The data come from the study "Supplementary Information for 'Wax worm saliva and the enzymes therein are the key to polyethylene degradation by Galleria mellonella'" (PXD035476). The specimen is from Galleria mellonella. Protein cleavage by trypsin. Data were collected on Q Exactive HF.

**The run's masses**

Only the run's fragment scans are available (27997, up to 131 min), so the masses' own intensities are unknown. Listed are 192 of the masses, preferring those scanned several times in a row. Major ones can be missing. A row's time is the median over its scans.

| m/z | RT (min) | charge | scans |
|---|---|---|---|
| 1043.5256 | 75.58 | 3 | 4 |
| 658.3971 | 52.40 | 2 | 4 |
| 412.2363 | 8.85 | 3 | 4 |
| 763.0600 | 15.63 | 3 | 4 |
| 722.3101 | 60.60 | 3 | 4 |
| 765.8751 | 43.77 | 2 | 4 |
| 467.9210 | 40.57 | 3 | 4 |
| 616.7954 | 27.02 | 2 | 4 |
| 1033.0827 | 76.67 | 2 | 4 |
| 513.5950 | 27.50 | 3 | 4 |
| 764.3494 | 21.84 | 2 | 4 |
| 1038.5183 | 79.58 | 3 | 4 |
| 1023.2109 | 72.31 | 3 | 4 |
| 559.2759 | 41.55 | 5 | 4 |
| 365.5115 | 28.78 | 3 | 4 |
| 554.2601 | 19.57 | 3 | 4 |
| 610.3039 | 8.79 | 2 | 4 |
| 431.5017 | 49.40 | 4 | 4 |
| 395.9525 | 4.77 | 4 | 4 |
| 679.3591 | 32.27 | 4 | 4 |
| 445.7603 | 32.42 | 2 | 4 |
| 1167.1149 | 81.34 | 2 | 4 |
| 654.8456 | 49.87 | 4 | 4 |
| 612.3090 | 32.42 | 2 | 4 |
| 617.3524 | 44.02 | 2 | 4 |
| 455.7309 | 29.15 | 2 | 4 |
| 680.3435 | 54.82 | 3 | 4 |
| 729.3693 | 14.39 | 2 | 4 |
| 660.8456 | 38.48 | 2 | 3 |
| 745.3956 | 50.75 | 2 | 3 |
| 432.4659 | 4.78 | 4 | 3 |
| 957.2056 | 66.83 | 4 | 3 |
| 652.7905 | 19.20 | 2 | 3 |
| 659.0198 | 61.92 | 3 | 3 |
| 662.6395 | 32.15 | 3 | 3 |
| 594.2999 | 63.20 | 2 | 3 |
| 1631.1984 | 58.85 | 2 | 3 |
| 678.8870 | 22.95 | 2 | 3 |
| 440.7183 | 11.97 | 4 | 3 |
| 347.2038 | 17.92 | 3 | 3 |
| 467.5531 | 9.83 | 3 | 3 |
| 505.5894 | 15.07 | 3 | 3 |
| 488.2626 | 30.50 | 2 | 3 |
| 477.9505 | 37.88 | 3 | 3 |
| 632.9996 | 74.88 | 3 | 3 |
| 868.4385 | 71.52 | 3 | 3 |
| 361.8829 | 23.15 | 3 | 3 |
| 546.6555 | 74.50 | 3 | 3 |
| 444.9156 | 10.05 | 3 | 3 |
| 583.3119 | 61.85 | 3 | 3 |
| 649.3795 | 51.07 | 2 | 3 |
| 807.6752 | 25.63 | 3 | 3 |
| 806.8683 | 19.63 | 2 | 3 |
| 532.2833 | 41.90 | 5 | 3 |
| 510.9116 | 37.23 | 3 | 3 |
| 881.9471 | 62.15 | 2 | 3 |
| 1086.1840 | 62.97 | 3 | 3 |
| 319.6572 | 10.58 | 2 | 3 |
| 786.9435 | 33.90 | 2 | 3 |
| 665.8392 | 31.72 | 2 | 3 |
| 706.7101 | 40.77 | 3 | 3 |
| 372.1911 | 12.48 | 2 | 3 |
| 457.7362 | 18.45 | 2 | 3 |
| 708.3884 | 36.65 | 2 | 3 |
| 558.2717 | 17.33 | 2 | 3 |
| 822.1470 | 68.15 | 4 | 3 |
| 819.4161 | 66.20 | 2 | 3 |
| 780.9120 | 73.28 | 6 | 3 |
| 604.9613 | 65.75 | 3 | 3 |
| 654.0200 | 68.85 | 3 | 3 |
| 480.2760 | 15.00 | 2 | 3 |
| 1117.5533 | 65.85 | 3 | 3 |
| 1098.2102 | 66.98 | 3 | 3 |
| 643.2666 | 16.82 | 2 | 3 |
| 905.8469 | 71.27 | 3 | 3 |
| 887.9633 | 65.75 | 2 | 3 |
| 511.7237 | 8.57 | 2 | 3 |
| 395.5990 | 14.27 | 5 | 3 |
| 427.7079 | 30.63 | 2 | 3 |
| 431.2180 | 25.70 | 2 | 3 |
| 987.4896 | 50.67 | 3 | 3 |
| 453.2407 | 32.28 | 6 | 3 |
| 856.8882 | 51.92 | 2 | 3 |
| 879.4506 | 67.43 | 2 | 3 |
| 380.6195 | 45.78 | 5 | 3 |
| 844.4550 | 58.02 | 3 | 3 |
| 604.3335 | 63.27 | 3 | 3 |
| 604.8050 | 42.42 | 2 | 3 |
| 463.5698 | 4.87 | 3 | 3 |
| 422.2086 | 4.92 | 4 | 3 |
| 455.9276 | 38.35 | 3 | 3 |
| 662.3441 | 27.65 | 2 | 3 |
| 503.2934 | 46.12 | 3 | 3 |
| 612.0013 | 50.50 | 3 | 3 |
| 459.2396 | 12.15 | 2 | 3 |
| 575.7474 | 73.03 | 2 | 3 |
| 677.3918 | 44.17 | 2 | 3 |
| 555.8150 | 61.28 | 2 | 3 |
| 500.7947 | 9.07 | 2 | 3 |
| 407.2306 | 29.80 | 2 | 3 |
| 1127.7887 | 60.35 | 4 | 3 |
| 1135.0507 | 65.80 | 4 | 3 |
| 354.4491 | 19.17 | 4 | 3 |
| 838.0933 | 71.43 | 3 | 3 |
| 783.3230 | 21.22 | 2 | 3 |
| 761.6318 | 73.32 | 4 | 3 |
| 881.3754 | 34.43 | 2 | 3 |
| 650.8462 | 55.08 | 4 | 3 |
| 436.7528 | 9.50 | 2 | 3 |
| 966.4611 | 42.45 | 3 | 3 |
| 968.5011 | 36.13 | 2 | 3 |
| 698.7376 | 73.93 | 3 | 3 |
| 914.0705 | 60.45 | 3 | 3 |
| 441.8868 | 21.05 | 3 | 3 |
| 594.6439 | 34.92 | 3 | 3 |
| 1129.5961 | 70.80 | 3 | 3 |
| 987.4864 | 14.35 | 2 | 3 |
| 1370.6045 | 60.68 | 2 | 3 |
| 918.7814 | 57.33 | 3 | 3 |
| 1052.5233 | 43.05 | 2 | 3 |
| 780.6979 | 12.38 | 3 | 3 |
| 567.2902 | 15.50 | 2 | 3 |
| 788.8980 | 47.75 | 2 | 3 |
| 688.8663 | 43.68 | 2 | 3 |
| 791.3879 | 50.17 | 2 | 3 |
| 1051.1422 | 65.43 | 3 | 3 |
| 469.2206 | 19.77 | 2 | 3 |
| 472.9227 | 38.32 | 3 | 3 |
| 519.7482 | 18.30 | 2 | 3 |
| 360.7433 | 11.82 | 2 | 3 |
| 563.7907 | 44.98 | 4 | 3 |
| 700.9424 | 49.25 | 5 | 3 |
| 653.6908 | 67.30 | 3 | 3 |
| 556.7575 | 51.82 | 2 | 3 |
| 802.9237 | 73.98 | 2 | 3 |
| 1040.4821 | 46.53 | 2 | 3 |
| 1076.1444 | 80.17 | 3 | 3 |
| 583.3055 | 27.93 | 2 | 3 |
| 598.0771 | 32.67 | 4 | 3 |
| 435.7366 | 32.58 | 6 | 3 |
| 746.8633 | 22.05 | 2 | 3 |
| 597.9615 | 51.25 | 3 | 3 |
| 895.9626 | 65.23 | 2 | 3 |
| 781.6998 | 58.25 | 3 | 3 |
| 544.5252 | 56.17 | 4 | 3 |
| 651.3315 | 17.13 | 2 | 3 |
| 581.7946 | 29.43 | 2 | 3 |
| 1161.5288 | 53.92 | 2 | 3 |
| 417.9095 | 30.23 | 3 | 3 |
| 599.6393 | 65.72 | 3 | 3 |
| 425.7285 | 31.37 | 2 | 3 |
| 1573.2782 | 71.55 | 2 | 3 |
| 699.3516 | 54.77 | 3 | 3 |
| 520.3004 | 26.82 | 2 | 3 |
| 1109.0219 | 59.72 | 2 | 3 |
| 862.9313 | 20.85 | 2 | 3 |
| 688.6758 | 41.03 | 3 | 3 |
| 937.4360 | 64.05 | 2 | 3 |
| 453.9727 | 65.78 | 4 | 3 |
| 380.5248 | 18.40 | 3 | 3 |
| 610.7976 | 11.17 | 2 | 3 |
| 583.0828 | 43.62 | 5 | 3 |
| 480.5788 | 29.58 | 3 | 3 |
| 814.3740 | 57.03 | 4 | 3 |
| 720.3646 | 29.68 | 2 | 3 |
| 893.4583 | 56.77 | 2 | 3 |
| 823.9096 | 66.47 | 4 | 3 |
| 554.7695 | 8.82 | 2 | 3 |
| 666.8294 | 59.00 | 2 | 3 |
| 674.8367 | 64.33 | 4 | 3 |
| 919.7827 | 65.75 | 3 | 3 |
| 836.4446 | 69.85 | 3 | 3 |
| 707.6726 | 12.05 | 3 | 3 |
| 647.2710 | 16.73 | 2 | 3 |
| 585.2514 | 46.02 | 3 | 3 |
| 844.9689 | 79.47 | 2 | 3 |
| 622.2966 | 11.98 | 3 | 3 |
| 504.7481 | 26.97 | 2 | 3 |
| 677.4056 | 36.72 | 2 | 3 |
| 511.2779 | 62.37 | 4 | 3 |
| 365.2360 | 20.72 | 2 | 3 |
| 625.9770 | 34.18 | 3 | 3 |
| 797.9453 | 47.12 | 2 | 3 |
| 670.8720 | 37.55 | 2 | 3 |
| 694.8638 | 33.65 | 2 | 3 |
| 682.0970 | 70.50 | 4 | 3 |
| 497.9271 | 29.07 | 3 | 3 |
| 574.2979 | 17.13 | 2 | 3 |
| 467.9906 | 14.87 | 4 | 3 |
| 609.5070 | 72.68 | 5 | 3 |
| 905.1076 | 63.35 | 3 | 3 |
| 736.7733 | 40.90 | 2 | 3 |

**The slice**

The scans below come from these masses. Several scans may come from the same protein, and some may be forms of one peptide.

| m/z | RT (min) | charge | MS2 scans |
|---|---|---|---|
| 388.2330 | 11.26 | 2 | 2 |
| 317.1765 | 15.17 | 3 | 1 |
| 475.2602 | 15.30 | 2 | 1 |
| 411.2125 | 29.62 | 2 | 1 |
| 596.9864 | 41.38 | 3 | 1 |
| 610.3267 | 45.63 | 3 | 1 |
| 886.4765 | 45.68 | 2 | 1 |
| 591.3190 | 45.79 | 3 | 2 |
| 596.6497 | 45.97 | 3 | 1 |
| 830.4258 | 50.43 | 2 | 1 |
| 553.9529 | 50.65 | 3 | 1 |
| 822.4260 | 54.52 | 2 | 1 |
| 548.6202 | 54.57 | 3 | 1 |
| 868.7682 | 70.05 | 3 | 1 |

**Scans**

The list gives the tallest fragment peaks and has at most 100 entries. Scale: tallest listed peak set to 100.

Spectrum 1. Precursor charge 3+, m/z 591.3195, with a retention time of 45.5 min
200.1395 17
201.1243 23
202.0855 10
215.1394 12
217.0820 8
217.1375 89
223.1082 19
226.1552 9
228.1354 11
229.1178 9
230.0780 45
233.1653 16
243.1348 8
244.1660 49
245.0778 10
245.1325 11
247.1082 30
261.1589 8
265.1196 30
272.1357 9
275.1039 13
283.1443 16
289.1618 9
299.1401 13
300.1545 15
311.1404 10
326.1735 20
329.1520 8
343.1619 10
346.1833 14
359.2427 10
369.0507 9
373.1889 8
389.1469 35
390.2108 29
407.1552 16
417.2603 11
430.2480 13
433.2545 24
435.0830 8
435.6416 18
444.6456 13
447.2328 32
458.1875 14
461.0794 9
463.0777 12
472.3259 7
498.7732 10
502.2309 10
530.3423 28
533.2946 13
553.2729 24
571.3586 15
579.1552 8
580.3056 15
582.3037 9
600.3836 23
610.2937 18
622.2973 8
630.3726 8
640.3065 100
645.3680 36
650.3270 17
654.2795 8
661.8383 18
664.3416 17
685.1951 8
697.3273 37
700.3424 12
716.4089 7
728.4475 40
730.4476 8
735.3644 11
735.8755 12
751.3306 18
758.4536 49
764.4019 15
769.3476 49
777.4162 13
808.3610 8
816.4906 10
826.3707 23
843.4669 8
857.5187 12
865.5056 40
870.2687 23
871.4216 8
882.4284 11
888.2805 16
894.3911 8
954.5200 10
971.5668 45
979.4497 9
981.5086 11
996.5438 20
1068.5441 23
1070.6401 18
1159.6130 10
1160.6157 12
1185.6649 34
Ranked matches:
  MIDNIDVNVLDINRK, probability 0.99
Interpreted peaks:
417.2603 → y3
530.3423 → y4
645.3680 → y5
758.4536 → y6
857.5187 → y7
971.5668 → y8
1070.6401 → y9
1185.6649 → y10
764.4019 → y13^2+
245.1325 → b2
217.1375 → a2
Another precursor seems to contribute: GELFYYMHQQIIAR/3 at m/z 590.30, with b3 300.1545, y3 359.2427, y4 472.3259, y5 600.3836, y6 728.4475, y7 865.5056, y8 996.5438, y9 1159.6130

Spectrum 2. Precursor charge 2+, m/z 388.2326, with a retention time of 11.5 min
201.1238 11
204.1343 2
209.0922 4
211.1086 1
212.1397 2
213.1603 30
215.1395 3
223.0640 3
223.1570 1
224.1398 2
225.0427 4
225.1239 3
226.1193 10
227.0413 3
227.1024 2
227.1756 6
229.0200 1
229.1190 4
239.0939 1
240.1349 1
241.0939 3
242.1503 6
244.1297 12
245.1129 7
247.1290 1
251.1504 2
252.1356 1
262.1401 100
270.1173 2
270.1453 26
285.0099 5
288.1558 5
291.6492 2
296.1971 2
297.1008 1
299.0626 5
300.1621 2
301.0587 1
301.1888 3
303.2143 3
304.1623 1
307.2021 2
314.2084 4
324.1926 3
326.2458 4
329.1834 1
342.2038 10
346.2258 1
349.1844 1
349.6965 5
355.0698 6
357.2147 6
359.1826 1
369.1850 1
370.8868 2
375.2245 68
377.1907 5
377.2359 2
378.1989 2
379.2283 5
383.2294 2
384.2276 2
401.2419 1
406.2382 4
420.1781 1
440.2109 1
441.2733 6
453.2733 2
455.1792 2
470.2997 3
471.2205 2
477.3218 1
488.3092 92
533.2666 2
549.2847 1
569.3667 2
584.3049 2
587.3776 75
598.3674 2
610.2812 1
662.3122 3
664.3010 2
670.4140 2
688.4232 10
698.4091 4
Ranked matches:
  STVLLDK, probability 0.99
Interpreted peaks:
262.1401 → y2
375.2245 → y3
488.3092 → y4
587.3776 → y5
688.4232 → y6
288.1558 → b3
401.2419 → b4
244.1297 → y2-H2O
245.1129 → y2-NH3
357.2147 → y3-H2O
470.2997 → y4-H2O
569.3667 → y5-H2O
670.4140 → y6-H2O
270.1453 → b3-H2O
383.2294 → b4-H2O
379.2283 → precursor-H2O^2+
201.1238 → int. TV
213.1603 → int. VL
227.1756 → int. LL
229.1190 → int. LD
296.1971 → int. TVL-H2O
314.2084 → int. TVL
326.2458 → int. VLL
342.2038 → int. LLD
441.2733 → int. VLLD

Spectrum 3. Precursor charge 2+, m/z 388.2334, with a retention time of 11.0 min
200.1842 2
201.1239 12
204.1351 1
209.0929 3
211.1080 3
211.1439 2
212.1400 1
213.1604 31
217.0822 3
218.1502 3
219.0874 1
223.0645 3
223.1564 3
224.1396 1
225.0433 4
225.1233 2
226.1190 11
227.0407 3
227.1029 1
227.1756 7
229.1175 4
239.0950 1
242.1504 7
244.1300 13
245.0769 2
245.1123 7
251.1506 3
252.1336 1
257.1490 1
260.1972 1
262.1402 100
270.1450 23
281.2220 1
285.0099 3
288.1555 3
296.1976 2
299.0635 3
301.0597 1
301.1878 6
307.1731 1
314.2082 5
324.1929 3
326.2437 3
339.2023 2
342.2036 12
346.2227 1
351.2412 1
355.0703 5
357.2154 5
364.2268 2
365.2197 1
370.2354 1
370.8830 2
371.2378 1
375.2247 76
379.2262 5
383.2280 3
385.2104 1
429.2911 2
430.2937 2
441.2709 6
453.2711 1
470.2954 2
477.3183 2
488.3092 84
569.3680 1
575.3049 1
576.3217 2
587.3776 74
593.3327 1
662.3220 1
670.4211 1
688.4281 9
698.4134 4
Same precursor as scan 2. Recurring here: scan 2's b3, y2, y3, y4, y5 and y6.
Ranked matches:
  STVLLDK, probability 0.98
Interpreted peaks:
262.1402 → y2
375.2247 → y3
488.3092 → y4
587.3776 → y5
688.4281 → y6
288.1555 → b3
244.1300 → y2-H2O
245.1123 → y2-NH3
357.2154 → y3-H2O
470.2954 → y4-H2O
569.3680 → y5-H2O
670.4211 → y6-H2O
270.1450 → b3-H2O
383.2280 → b4-H2O
379.2262 → precursor-H2O^2+
201.1239 → int. TV
213.1604 → int. VL
227.1756 → int. LL
229.1175 → int. LD
296.1976 → int. TVL-H2O
314.2082 → int. TVL
326.2437 → int. VLL
342.2036 → int. LLD
441.2709 → int. VLLD

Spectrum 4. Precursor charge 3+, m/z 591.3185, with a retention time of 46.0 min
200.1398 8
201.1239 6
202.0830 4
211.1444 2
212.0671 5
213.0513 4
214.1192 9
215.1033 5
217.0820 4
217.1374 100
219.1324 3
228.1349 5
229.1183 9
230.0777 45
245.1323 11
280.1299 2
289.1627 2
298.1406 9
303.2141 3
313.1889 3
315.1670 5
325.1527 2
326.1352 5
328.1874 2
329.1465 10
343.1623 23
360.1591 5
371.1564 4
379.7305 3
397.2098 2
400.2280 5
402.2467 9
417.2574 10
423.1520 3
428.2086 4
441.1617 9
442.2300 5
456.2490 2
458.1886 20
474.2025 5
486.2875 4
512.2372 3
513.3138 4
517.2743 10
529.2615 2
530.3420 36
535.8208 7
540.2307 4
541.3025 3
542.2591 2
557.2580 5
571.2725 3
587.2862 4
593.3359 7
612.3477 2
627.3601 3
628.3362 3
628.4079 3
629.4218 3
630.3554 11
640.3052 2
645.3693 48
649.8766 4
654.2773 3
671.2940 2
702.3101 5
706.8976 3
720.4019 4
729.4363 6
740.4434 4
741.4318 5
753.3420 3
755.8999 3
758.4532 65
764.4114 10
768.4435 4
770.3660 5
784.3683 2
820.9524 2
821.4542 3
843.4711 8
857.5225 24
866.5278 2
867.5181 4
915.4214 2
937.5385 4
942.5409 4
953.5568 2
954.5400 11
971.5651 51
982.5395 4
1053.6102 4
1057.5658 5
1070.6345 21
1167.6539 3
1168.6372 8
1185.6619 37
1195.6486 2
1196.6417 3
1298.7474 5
The same precursor as scan 1. The peaks in common include scan 1's y4, y5, y6, y7, y8, y9, y10 and y13^2+.
Ranked matches:
  MIDNIDVNVLDINRK, probability 0.99
Interpreted peaks:
303.2141 → y2
417.2574 → y3
530.3420 → y4
645.3693 → y5
758.4532 → y6
379.7305 → y6^2+
857.5225 → y7
971.5651 → y8
486.2875 → y8^2+
1070.6345 → y9
535.8208 → y9^2+
1185.6619 → y10
593.3359 → y10^2+
1298.7474 → y11
649.8766 → y11^2+
706.8976 → y12^2+
764.4114 → y13^2+
820.9524 → y14^2+
245.1323 → b2
360.1591 → b3
474.2025 → b4
587.2862 → b5
702.3101 → b6
915.4214 → b8
400.2280 → y3-NH3
513.3138 → y4-NH3
627.3601 → y5-H2O
628.3362 → y5-NH3
740.4434 → y6-H2O
741.4318 → y6-NH3
953.5568 → y8-H2O
954.5400 → y8-NH3
1053.6102 → y9-NH3
1167.6539 → y10-H2O
1168.6372 → y10-NH3
755.8999 → y13-NH3^2+
217.1374 → a2
200.1398 → int. NI-CO
201.1239 → int. ID-CO
202.0830 → int. DN-CO
214.1192 → int. VN
215.1033 → int. DV
228.1349 → int. NI
229.1183 → int. ID
230.0777 → int. DN
313.1889 → int. VNV
328.1874 → int. IDV
329.1465 → int. DVN
343.1623 → int. IDN
442.2300 → int. NIDV
456.2490 → int. IDNI
458.1886 → int. DNID
821.4542 → y14^2+ isotope

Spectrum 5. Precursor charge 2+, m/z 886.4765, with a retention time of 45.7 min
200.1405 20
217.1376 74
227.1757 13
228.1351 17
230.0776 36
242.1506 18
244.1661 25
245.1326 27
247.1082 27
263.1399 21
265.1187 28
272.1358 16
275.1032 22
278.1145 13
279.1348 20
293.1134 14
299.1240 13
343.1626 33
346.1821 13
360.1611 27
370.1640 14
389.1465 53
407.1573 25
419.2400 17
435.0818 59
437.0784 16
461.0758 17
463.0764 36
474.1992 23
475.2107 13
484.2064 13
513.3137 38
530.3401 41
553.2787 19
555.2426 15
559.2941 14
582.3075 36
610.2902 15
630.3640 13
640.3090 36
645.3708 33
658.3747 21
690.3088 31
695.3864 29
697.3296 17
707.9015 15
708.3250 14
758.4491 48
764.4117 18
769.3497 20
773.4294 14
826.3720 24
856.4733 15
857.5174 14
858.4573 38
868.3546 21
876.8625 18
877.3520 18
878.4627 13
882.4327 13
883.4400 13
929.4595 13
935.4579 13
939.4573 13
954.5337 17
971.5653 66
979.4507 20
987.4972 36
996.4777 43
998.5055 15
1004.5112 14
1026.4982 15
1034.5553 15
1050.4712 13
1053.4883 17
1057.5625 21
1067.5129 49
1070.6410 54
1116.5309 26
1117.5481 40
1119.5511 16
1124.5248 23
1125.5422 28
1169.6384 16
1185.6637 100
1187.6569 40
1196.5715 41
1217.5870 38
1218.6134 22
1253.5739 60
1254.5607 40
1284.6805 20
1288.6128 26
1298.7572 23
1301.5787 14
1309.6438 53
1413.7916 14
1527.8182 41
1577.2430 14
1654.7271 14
Same neutral mass as scan 1, at another charge and at about the same time. Recurring here: scan 1's y4, y5, y6, y7, y8, y9, y10 and y13^2+.
Ranked matches:
  MIDNIDVNVLDINRK, probability 0.99
Interpreted peaks:
530.3401 → y4
645.3708 → y5
758.4491 → y6
857.5174 → y7
971.5653 → y8
1070.6410 → y9
1185.6637 → y10
1298.7572 → y11
1527.8182 → y13
764.4117 → y13^2+
245.1326 → b2
360.1611 → b3
474.1992 → b4
513.3137 → y4-NH3
954.5337 → y8-NH3
996.4777 → b9-H2O
217.1376 → a2
343.1626 → int. IDN

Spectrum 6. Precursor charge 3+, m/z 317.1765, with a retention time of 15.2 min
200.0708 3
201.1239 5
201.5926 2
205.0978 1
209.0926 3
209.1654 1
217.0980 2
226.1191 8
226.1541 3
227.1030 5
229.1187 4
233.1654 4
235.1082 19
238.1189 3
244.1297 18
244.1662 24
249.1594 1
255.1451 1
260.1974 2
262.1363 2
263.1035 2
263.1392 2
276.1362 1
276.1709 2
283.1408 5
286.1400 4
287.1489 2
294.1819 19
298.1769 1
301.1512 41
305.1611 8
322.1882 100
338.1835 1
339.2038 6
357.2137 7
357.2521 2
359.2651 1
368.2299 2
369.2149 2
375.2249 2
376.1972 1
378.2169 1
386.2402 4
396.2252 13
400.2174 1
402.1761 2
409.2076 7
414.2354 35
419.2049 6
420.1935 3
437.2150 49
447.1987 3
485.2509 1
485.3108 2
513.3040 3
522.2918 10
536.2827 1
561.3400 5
Ranked matches:
  KDLGVDFR, probability 0.98
Interpreted peaks:
322.1882 → y2
437.2150 → y3
536.2827 → y4
244.1297 → b2
357.2137 → b3
414.2354 → b4
513.3040 → b5
305.1611 → y2-NH3
419.2049 → y3-H2O
226.1191 → b2-H2O
227.1030 → b2-NH3
339.2038 → b3-H2O
396.2252 → b4-H2O
386.2402 → a4
485.3108 → a5
201.1239 → int. DL-CO
229.1187 → int. DL
235.1082 → int. DF-CO
263.1035 → int. DF
286.1400 → int. DLG

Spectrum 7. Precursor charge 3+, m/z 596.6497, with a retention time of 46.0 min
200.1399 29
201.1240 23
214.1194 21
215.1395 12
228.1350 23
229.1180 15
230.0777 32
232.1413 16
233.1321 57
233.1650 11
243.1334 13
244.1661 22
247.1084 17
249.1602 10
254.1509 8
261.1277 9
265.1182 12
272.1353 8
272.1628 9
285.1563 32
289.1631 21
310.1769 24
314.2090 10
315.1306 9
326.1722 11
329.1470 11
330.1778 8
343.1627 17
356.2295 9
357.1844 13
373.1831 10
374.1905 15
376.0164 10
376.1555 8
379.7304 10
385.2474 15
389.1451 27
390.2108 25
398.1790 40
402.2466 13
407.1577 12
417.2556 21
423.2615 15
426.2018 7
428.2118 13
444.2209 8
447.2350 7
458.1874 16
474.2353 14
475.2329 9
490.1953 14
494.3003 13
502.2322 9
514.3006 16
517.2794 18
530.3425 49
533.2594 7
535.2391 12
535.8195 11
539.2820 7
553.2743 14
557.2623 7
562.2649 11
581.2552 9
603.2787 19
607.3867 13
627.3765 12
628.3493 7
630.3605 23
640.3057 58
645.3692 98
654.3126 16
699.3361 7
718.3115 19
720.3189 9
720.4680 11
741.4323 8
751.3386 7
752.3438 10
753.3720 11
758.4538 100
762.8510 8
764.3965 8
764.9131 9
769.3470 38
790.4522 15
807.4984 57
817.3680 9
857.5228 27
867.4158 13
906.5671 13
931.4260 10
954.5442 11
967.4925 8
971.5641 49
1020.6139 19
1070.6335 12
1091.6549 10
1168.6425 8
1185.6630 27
Compared with scan 5, this peptide measures about 15.99 Da heavier. The peaks in common include scan 5's y4, y5, y6, y7, y8, y9 and y10. Moved by the same mass: scan 5's b2 to 261.1277, b3 to 376.1555, b4 to 490.1953.
Ranked matches:
  M[+15.9949]IDNIDVNVLDINRK, probability 0.99
Interpreted peaks:
417.2556 → y3
530.3425 → y4
645.3692 → y5
758.4538 → y6
379.7304 → y6^2+
857.5228 → y7
971.5641 → y8
1070.6335 → y9
535.8195 → y9^2+
1185.6630 → y10
261.1277 → b2
376.1555 → b3
490.1953 → b4
603.2787 → b5
718.3115 → b6
817.3680 → b7
931.4260 → b8
628.3493 → y5-NH3
741.4323 → y6-NH3
954.5442 → y8-NH3
1168.6425 → y10-NH3
426.2018 → b4-CH4SO
539.2820 → b5-CH4SO
654.3126 → b6-CH4SO
233.1321 → a2
329.1470 → int. DVN
343.1627 → int. IDN
428.2118 → int. DVNV
458.1874 → int. DNID

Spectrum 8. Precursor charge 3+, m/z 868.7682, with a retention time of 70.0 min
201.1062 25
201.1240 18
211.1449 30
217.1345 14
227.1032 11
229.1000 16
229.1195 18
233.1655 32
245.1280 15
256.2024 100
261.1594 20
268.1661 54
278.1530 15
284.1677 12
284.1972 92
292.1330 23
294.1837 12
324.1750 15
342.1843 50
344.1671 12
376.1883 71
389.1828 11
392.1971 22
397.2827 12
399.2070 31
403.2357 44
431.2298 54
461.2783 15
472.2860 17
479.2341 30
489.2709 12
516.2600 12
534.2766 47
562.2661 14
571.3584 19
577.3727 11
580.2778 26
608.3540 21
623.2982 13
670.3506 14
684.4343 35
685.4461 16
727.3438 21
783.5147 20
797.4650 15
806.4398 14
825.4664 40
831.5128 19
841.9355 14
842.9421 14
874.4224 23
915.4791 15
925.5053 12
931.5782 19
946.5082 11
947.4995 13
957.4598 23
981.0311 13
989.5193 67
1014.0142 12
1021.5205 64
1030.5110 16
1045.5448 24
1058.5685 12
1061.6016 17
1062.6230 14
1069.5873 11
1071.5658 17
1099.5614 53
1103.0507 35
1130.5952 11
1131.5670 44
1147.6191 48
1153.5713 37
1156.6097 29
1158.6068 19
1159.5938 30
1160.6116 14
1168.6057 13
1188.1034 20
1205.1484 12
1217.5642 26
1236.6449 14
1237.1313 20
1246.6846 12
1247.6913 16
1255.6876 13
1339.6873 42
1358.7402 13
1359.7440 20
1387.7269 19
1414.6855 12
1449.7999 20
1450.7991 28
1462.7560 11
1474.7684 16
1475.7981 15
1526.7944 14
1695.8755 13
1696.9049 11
Ranked matches:
  MPLGYPFDRPIVPVM[+15.9949]FFTSNMK as its M+1 isotope, probability 0.99
Interpreted peaks:
278.1530 → y2
392.1971 → y3
479.2341 → y4
580.2778 → y5
727.3438 → y6
874.4224 → y7
1217.5642 → y10
1526.7944 → y13
841.9355 → y14^2+
1021.5205 → y17^2+
1103.0507 → y18^2+
1131.5670 → y19^2+
1188.1034 → y20^2+
1236.6449 → y21^2+
229.1000 → b2
342.1843 → b3
399.2070 → b4
562.2661 → b5
1153.5713 → y10-CH4SO
989.5193 → y17-CH4SO^2+
1099.5614 → y19-CH4SO^2+
324.1750 → b3-H2O
201.1062 → a2
534.2766 → a5
268.1661 → int. PLG
344.1671 → int. PVM[+15.9949]
431.2298 → int. PLGY
516.2600 → int. PFDR

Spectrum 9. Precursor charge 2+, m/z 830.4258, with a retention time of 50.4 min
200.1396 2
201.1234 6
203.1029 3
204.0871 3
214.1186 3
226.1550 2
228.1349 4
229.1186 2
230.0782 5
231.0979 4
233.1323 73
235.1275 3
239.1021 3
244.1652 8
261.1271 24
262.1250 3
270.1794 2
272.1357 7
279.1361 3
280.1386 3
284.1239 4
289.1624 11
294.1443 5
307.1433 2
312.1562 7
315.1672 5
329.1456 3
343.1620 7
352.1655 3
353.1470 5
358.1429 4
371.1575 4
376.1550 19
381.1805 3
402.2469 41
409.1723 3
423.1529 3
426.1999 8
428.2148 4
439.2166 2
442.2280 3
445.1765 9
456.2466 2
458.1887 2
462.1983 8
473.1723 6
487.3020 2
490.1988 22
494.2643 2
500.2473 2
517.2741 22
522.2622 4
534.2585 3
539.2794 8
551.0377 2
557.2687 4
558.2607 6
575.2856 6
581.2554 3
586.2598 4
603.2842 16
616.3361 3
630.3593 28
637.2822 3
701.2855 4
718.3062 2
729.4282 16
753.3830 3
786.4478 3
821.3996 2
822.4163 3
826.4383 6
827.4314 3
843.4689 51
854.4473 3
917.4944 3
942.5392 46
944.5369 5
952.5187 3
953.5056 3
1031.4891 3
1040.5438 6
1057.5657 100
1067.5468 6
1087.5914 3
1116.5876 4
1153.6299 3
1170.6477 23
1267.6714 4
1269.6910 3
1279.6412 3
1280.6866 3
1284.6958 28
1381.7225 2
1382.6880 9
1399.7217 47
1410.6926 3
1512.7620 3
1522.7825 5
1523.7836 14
Against scan 7, the neutral mass is about 128.09 Da lighter. Shared peaks include that scan's b2, b3, b4, b5 and b6. Moved by the same mass: scan 7's y3 to 289.1624 (y2 here), y4 to 402.2469 (y3 here), y5 to 517.2741 (y4 here), y6 to 630.3593 (y5 here), y7 to 729.4282 (y6 here).
Ranked matches:
  M[+15.9949]IDNIDVNVLDINR, probability 0.99
Interpreted peaks:
289.1624 → y2
402.2469 → y3
517.2741 → y4
630.3593 → y5
729.4282 → y6
843.4689 → y7
942.5392 → y8
1057.5657 → y9
1170.6477 → y10
1284.6958 → y11
1399.7217 → y12
261.1271 → b2
376.1550 → b3
490.1988 → b4
603.2842 → b5
718.3062 → b6
272.1357 → y2-NH3
500.2473 → y4-NH3
826.4383 → y7-NH3
1040.5438 → y9-NH3
1153.6299 → y10-NH3
1267.6714 → y11-NH3
1381.7225 → y12-H2O
1382.6880 → y12-NH3
312.1562 → b3-CH4SO
358.1429 → b3-H2O
426.1999 → b4-CH4SO
473.1723 → b4-NH3
586.2598 → b5-NH3
701.2855 → b6-NH3
753.3830 → b7-CH4SO
233.1323 → a2
575.2856 → a5
200.1396 → int. NI-CO
201.1234 → int. ID-CO
214.1186 → int. VN
228.1349 → int. NI
229.1186 → int. ID
230.0782 → int. DN
329.1456 → int. DVN
343.1620 → int. IDN
428.2148 → int. DVNV
442.2280 → int. NIDV
456.2466 → int. IDNI
458.1887 → int. DNID

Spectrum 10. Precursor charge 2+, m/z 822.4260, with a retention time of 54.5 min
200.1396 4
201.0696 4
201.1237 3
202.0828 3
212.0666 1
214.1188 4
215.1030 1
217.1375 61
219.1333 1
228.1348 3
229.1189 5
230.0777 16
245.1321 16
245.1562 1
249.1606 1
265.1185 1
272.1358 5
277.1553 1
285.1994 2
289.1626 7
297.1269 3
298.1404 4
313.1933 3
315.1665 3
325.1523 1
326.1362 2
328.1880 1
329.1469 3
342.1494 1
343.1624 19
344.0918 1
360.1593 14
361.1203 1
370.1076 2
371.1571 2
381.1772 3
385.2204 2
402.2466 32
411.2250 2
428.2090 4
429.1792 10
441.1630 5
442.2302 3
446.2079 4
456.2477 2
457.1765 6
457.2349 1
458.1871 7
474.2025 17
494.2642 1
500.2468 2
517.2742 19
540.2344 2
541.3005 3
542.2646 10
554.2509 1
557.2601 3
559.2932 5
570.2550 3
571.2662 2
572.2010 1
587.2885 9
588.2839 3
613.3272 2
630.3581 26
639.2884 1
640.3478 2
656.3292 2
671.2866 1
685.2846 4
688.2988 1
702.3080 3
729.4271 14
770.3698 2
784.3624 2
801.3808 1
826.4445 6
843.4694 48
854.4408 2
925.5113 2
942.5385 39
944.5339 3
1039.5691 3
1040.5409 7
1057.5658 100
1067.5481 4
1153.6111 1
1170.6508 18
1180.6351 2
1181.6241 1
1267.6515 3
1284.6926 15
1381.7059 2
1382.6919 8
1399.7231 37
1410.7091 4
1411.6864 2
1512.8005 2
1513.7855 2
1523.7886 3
Compared with scan 9, this peptide measures about 16.00 Da lighter. The peaks in common include that scan's y5, y6, y7, y8, y9, y10, y11 and y12. Moved by the same mass: that scan's b2 to 245.1321, b3 to 360.1593, b4 to 474.2025, b5 to 587.2885, b6 to 702.3080.
Ranked matches:
  MIDNIDVNVLDINR, probability 0.99
Interpreted peaks:
289.1626 → y2
402.2466 → y3
517.2742 → y4
630.3581 → y5
729.4271 → y6
843.4694 → y7
942.5385 → y8
1057.5658 → y9
1170.6508 → y10
1284.6926 → y11
1399.7231 → y12
1512.8005 → y13
245.1321 → b2
360.1593 → b3
474.2025 → b4
587.2885 → b5
702.3080 → b6
801.3808 → b7
272.1358 → y2-NH3
385.2204 → y3-NH3
500.2468 → y4-NH3
613.3272 → y5-NH3
826.4445 → y7-NH3
925.5113 → y8-NH3
1040.5409 → y9-NH3
1381.7059 → y12-H2O
1382.6919 → y12-NH3
342.1494 → b3-H2O
457.1765 → b4-NH3
570.2550 → b5-NH3
685.2846 → b6-NH3
784.3624 → b7-NH3
217.1375 → a2
446.2079 → a4
559.2932 → a5
200.1396 → int. NI-CO
201.1237 → int. ID-CO
202.0828 → int. DN-CO
214.1188 → int. VN
215.1030 → int. DV
228.1348 → int. NI
229.1189 → int. ID
230.0777 → int. DN
328.1880 → int. IDV
329.1469 → int. DVN
343.1624 → int. IDN
442.2302 → int. NIDV
456.2477 → int. IDNI
458.1871 → int. DNID

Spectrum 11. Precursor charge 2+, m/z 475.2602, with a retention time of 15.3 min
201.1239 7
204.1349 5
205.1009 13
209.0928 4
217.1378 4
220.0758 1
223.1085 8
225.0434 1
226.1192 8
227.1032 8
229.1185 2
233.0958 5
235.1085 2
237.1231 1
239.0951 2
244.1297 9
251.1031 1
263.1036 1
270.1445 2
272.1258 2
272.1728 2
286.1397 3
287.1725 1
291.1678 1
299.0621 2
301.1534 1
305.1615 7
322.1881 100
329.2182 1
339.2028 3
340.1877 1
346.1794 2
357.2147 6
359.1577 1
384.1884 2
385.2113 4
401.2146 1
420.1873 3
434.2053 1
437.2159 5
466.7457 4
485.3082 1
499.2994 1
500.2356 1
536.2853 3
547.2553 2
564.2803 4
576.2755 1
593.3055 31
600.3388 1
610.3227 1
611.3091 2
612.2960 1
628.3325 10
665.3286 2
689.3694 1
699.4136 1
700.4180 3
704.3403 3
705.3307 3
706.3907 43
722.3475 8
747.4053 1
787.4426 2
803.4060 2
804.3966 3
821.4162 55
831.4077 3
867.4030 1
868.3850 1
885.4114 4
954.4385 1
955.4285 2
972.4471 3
Same neutral mass as scan 6, at another charge and at about the same time. Shared peaks include that scan's b2, b3, y2, y3 and y4.
Ranked matches:
  KDLGVDFR, probability 0.99
Interpreted peaks:
322.1881 → y2
437.2159 → y3
536.2853 → y4
593.3055 → y5
706.3907 → y6
821.4162 → y7
244.1297 → b2
357.2147 → b3
628.3325 → b6
305.1615 → y2-NH3
420.1873 → y3-NH3
576.2755 → y5-NH3
689.3694 → y6-NH3
803.4060 → y7-H2O
804.3966 → y7-NH3
226.1192 → b2-H2O
227.1032 → b2-NH3
339.2028 → b3-H2O
340.1877 → b3-NH3
610.3227 → b6-H2O
611.3091 → b6-NH3
329.2182 → a3
600.3388 → a6
466.7457 → precursor-NH3^2+
201.1239 → int. DL-CO
229.1185 → int. DL
235.1085 → int. DF-CO
263.1036 → int. DF
272.1258 → int. GVD
286.1397 → int. DLG
385.2113 → int. DLGV

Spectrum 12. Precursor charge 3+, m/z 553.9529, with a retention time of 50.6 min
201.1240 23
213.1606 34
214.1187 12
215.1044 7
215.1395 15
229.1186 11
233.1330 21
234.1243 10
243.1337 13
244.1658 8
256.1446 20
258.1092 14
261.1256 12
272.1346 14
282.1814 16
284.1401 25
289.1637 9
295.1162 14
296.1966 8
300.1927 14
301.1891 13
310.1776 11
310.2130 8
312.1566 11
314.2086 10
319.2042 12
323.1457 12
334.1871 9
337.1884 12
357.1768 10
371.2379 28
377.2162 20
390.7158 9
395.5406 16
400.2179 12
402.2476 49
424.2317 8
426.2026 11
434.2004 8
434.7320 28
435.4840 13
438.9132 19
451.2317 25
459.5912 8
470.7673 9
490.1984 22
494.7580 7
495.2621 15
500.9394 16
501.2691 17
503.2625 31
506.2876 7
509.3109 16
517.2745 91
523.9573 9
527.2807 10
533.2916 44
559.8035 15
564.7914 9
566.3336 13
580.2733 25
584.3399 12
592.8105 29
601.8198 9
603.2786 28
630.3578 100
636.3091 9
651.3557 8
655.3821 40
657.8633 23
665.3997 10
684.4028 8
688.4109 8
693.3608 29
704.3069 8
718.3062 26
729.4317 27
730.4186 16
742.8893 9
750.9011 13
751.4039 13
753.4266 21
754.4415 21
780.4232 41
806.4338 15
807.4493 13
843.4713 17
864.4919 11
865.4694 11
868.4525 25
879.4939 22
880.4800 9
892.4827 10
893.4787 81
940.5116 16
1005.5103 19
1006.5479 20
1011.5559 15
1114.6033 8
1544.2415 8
Same neutral mass as scan 9, at another charge and at about the same time. Recurring here: scan 9's b5, b6, y2, y3, y4, y5, y6 and y7.
Ranked matches:
  M[+15.9949]IDNIDVNVLDINR, probability 0.99
Interpreted peaks:
289.1637 → y2
402.2476 → y3
517.2745 → y4
630.3578 → y5
729.4317 → y6
843.4713 → y7
261.1256 → b2
490.1984 → b4
603.2786 → b5
718.3062 → b6
272.1346 → y2-NH3
312.1566 → b3-CH4SO
426.2026 → b4-CH4SO
233.1330 → a2

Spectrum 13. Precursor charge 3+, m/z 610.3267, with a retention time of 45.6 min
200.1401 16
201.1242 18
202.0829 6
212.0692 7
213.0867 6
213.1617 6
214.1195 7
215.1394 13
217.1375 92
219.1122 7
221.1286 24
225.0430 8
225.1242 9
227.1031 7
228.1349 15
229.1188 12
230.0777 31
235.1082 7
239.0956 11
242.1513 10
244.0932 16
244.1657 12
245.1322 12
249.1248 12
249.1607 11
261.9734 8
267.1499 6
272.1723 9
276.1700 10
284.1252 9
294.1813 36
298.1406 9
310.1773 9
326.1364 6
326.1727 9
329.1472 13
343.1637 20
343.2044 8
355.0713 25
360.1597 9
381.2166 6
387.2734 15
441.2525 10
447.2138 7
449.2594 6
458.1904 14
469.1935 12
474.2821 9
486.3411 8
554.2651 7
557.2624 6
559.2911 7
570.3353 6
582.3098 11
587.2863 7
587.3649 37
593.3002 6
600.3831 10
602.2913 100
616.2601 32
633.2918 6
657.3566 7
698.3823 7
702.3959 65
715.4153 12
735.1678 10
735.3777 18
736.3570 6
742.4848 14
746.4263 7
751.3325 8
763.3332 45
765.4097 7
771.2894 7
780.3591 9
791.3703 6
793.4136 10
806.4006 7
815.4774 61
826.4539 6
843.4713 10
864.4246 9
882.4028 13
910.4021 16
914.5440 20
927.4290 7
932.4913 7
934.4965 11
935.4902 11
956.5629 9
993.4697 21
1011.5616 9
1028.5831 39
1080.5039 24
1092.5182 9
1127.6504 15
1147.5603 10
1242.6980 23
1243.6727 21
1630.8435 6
Ranked matches: no reliable match

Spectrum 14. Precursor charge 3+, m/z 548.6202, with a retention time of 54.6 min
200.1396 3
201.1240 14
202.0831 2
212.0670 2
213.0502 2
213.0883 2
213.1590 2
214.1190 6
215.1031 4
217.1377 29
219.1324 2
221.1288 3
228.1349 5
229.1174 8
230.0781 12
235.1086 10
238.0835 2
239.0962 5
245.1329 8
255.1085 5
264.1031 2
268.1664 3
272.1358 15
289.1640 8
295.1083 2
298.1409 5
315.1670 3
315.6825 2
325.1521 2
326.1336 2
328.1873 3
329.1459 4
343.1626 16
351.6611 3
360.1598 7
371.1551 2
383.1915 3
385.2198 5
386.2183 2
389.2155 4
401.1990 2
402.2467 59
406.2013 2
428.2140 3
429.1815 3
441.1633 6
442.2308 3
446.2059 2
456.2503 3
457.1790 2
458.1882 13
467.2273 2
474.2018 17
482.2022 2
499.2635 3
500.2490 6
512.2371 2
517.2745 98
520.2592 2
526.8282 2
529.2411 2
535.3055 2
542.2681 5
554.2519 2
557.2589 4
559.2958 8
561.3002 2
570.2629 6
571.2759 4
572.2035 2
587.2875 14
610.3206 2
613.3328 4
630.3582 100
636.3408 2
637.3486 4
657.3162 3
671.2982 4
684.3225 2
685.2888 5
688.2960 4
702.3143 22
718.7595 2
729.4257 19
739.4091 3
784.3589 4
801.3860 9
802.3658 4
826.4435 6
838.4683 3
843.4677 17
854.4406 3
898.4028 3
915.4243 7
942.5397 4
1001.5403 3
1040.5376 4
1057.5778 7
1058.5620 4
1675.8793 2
The same neutral mass as scan 10, at another charge and at about the same time. Shared peaks include scan 10's b7, y2, y3, y4, y5, y6, y7 and y8.
Ranked matches:
  MIDNIDVNVLDINR, probability 0.99
Interpreted peaks:
289.1640 → y2
402.2467 → y3
517.2745 → y4
630.3582 → y5
315.6825 → y5^2+
729.4257 → y6
843.4677 → y7
942.5397 → y8
245.1329 → b2
360.1598 → b3
474.2018 → b4
587.2875 → b5
702.3143 → b6
801.3860 → b7
915.4243 → b8
272.1358 → y2-NH3
385.2198 → y3-NH3
499.2635 → y4-H2O
500.2490 → y4-NH3
613.3328 → y5-NH3
826.4435 → y7-NH3
1040.5376 → y9-NH3
457.1790 → b4-NH3
570.2629 → b5-NH3
685.2888 → b6-NH3
784.3589 → b7-NH3
898.4028 → b8-NH3
217.1377 → a2
446.2059 → a4
559.2958 → a5
200.1396 → int. NI-CO
201.1240 → int. ID-CO
202.0831 → int. DN-CO
213.1590 → int. VL
214.1190 → int. VN
215.1031 → int. DV
228.1349 → int. NI
229.1174 → int. ID
230.0781 → int. DN
328.1873 → int. IDV
329.1459 → int. DVN
343.1626 → int. IDN
428.2140 → int. DVNV
442.2308 → int. NIDV
458.1882 → int. DNID

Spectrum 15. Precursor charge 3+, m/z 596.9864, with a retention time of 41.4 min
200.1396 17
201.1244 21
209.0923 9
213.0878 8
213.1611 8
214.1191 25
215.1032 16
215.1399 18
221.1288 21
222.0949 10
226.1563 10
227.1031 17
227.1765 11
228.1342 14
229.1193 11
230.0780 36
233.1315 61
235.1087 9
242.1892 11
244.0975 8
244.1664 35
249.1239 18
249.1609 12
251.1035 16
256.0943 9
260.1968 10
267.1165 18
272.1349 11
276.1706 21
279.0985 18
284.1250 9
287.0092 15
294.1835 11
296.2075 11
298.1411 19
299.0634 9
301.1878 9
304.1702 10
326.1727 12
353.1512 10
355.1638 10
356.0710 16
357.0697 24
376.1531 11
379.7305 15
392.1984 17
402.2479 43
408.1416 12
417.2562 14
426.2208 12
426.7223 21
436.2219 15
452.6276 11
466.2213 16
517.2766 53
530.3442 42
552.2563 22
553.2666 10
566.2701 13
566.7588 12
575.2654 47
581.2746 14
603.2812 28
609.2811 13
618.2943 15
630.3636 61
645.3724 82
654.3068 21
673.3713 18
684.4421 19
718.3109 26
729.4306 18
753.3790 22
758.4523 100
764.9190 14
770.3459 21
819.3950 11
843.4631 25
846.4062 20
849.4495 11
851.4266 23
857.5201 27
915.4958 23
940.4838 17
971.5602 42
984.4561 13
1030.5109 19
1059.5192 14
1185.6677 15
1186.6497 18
Ranked matches:
  M[+15.9949]IDNIDVNVLDINRK as its M+1 isotope, probability 0.99
Interpreted peaks:
417.2562 → y3
530.3442 → y4
645.3724 → y5
758.4523 → y6
379.7305 → y6^2+
857.5201 → y7
971.5602 → y8
1185.6677 → y10
376.1531 → b3
603.2812 → b5
718.3109 → b6
654.3068 → b6-CH4SO
753.3790 → b7-CH4SO
233.1315 → a2

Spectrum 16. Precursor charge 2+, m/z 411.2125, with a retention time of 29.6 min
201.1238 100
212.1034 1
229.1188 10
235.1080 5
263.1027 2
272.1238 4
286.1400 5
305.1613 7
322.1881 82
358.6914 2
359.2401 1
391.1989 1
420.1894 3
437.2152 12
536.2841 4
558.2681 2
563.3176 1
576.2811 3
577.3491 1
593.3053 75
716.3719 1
Relative to scan 11, this peptide measures about 128.10 Da lighter. Recurring here: that scan's y2, y3, y4 and y5. Moved by the same mass: scan 11's b3 to 229.1188 (b2 here).
Ranked matches:
  DLGVDFR, probability 0.99
Interpreted peaks:
322.1881 → y2
437.2152 → y3
536.2841 → y4
593.3053 → y5
229.1188 → b2
286.1400 → b3
305.1613 → y2-NH3
420.1894 → y3-NH3
576.2811 → y5-NH3
201.1238 → a2
235.1080 → int. DF-CO
263.1027 → int. DF
272.1238 → int. GVD

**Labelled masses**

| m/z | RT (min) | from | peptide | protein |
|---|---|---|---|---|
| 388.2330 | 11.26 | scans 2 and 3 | STVLLDK | Basic juvenile hormone-suppressible protein 2-like (A0A6J1WMG8) |
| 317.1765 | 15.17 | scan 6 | KDLGVDFR | Basic juvenile hormone-suppressible protein 2-like (A0A6J1WMG8) |
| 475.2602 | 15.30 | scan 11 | KDLGVDFR | Basic juvenile hormone-suppressible protein 2-like (A0A6J1WMG8) |
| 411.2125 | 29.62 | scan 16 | DLGVDFR | Basic juvenile hormone-suppressible protein 2-like (A0A6J1WMG8) |
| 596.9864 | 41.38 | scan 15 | M[+15.9949]IDNIDVNVLDINRK as its M+1 isotope | Basic juvenile hormone-suppressible protein 2-like (A0A6J1WMG8) |
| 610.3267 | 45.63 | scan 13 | not assigned | - |
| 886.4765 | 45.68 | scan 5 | MIDNIDVNVLDINRK | Basic juvenile hormone-suppressible protein 2-like (A0A6J1WMG8) |
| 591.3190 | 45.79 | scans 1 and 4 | MIDNIDVNVLDINRK | Basic juvenile hormone-suppressible protein 2-like (A0A6J1WMG8) |
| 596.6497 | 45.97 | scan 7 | M[+15.9949]IDNIDVNVLDINRK | Basic juvenile hormone-suppressible protein 2-like (A0A6J1WMG8) |
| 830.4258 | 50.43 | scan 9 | M[+15.9949]IDNIDVNVLDINR | Basic juvenile hormone-suppressible protein 2-like (A0A6J1WMG8) |
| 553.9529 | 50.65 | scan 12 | M[+15.9949]IDNIDVNVLDINR | Basic juvenile hormone-suppressible protein 2-like (A0A6J1WMG8) |
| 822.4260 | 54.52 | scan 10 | MIDNIDVNVLDINR | Basic juvenile hormone-suppressible protein 2-like (A0A6J1WMG8) |
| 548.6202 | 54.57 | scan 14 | MIDNIDVNVLDINR | Basic juvenile hormone-suppressible protein 2-like (A0A6J1WMG8) |
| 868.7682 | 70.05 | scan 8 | MPLGYPFDRPIVPVM[+15.9949]FFTSNMK as its M+1 isotope | Basic juvenile hormone-suppressible protein 2-like (A0A6J1WMG8) |

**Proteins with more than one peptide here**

- Scans 1, 2, 3, 4, 5, 6, 7, 8, 9, 10, 11, 12, 14, 15 and 16: 6 peptides of Basic juvenile hormone-suppressible protein 2-like (LOC113516016, A0A6J1WMG8). These scans cover residues 644-694 of its 754 residues.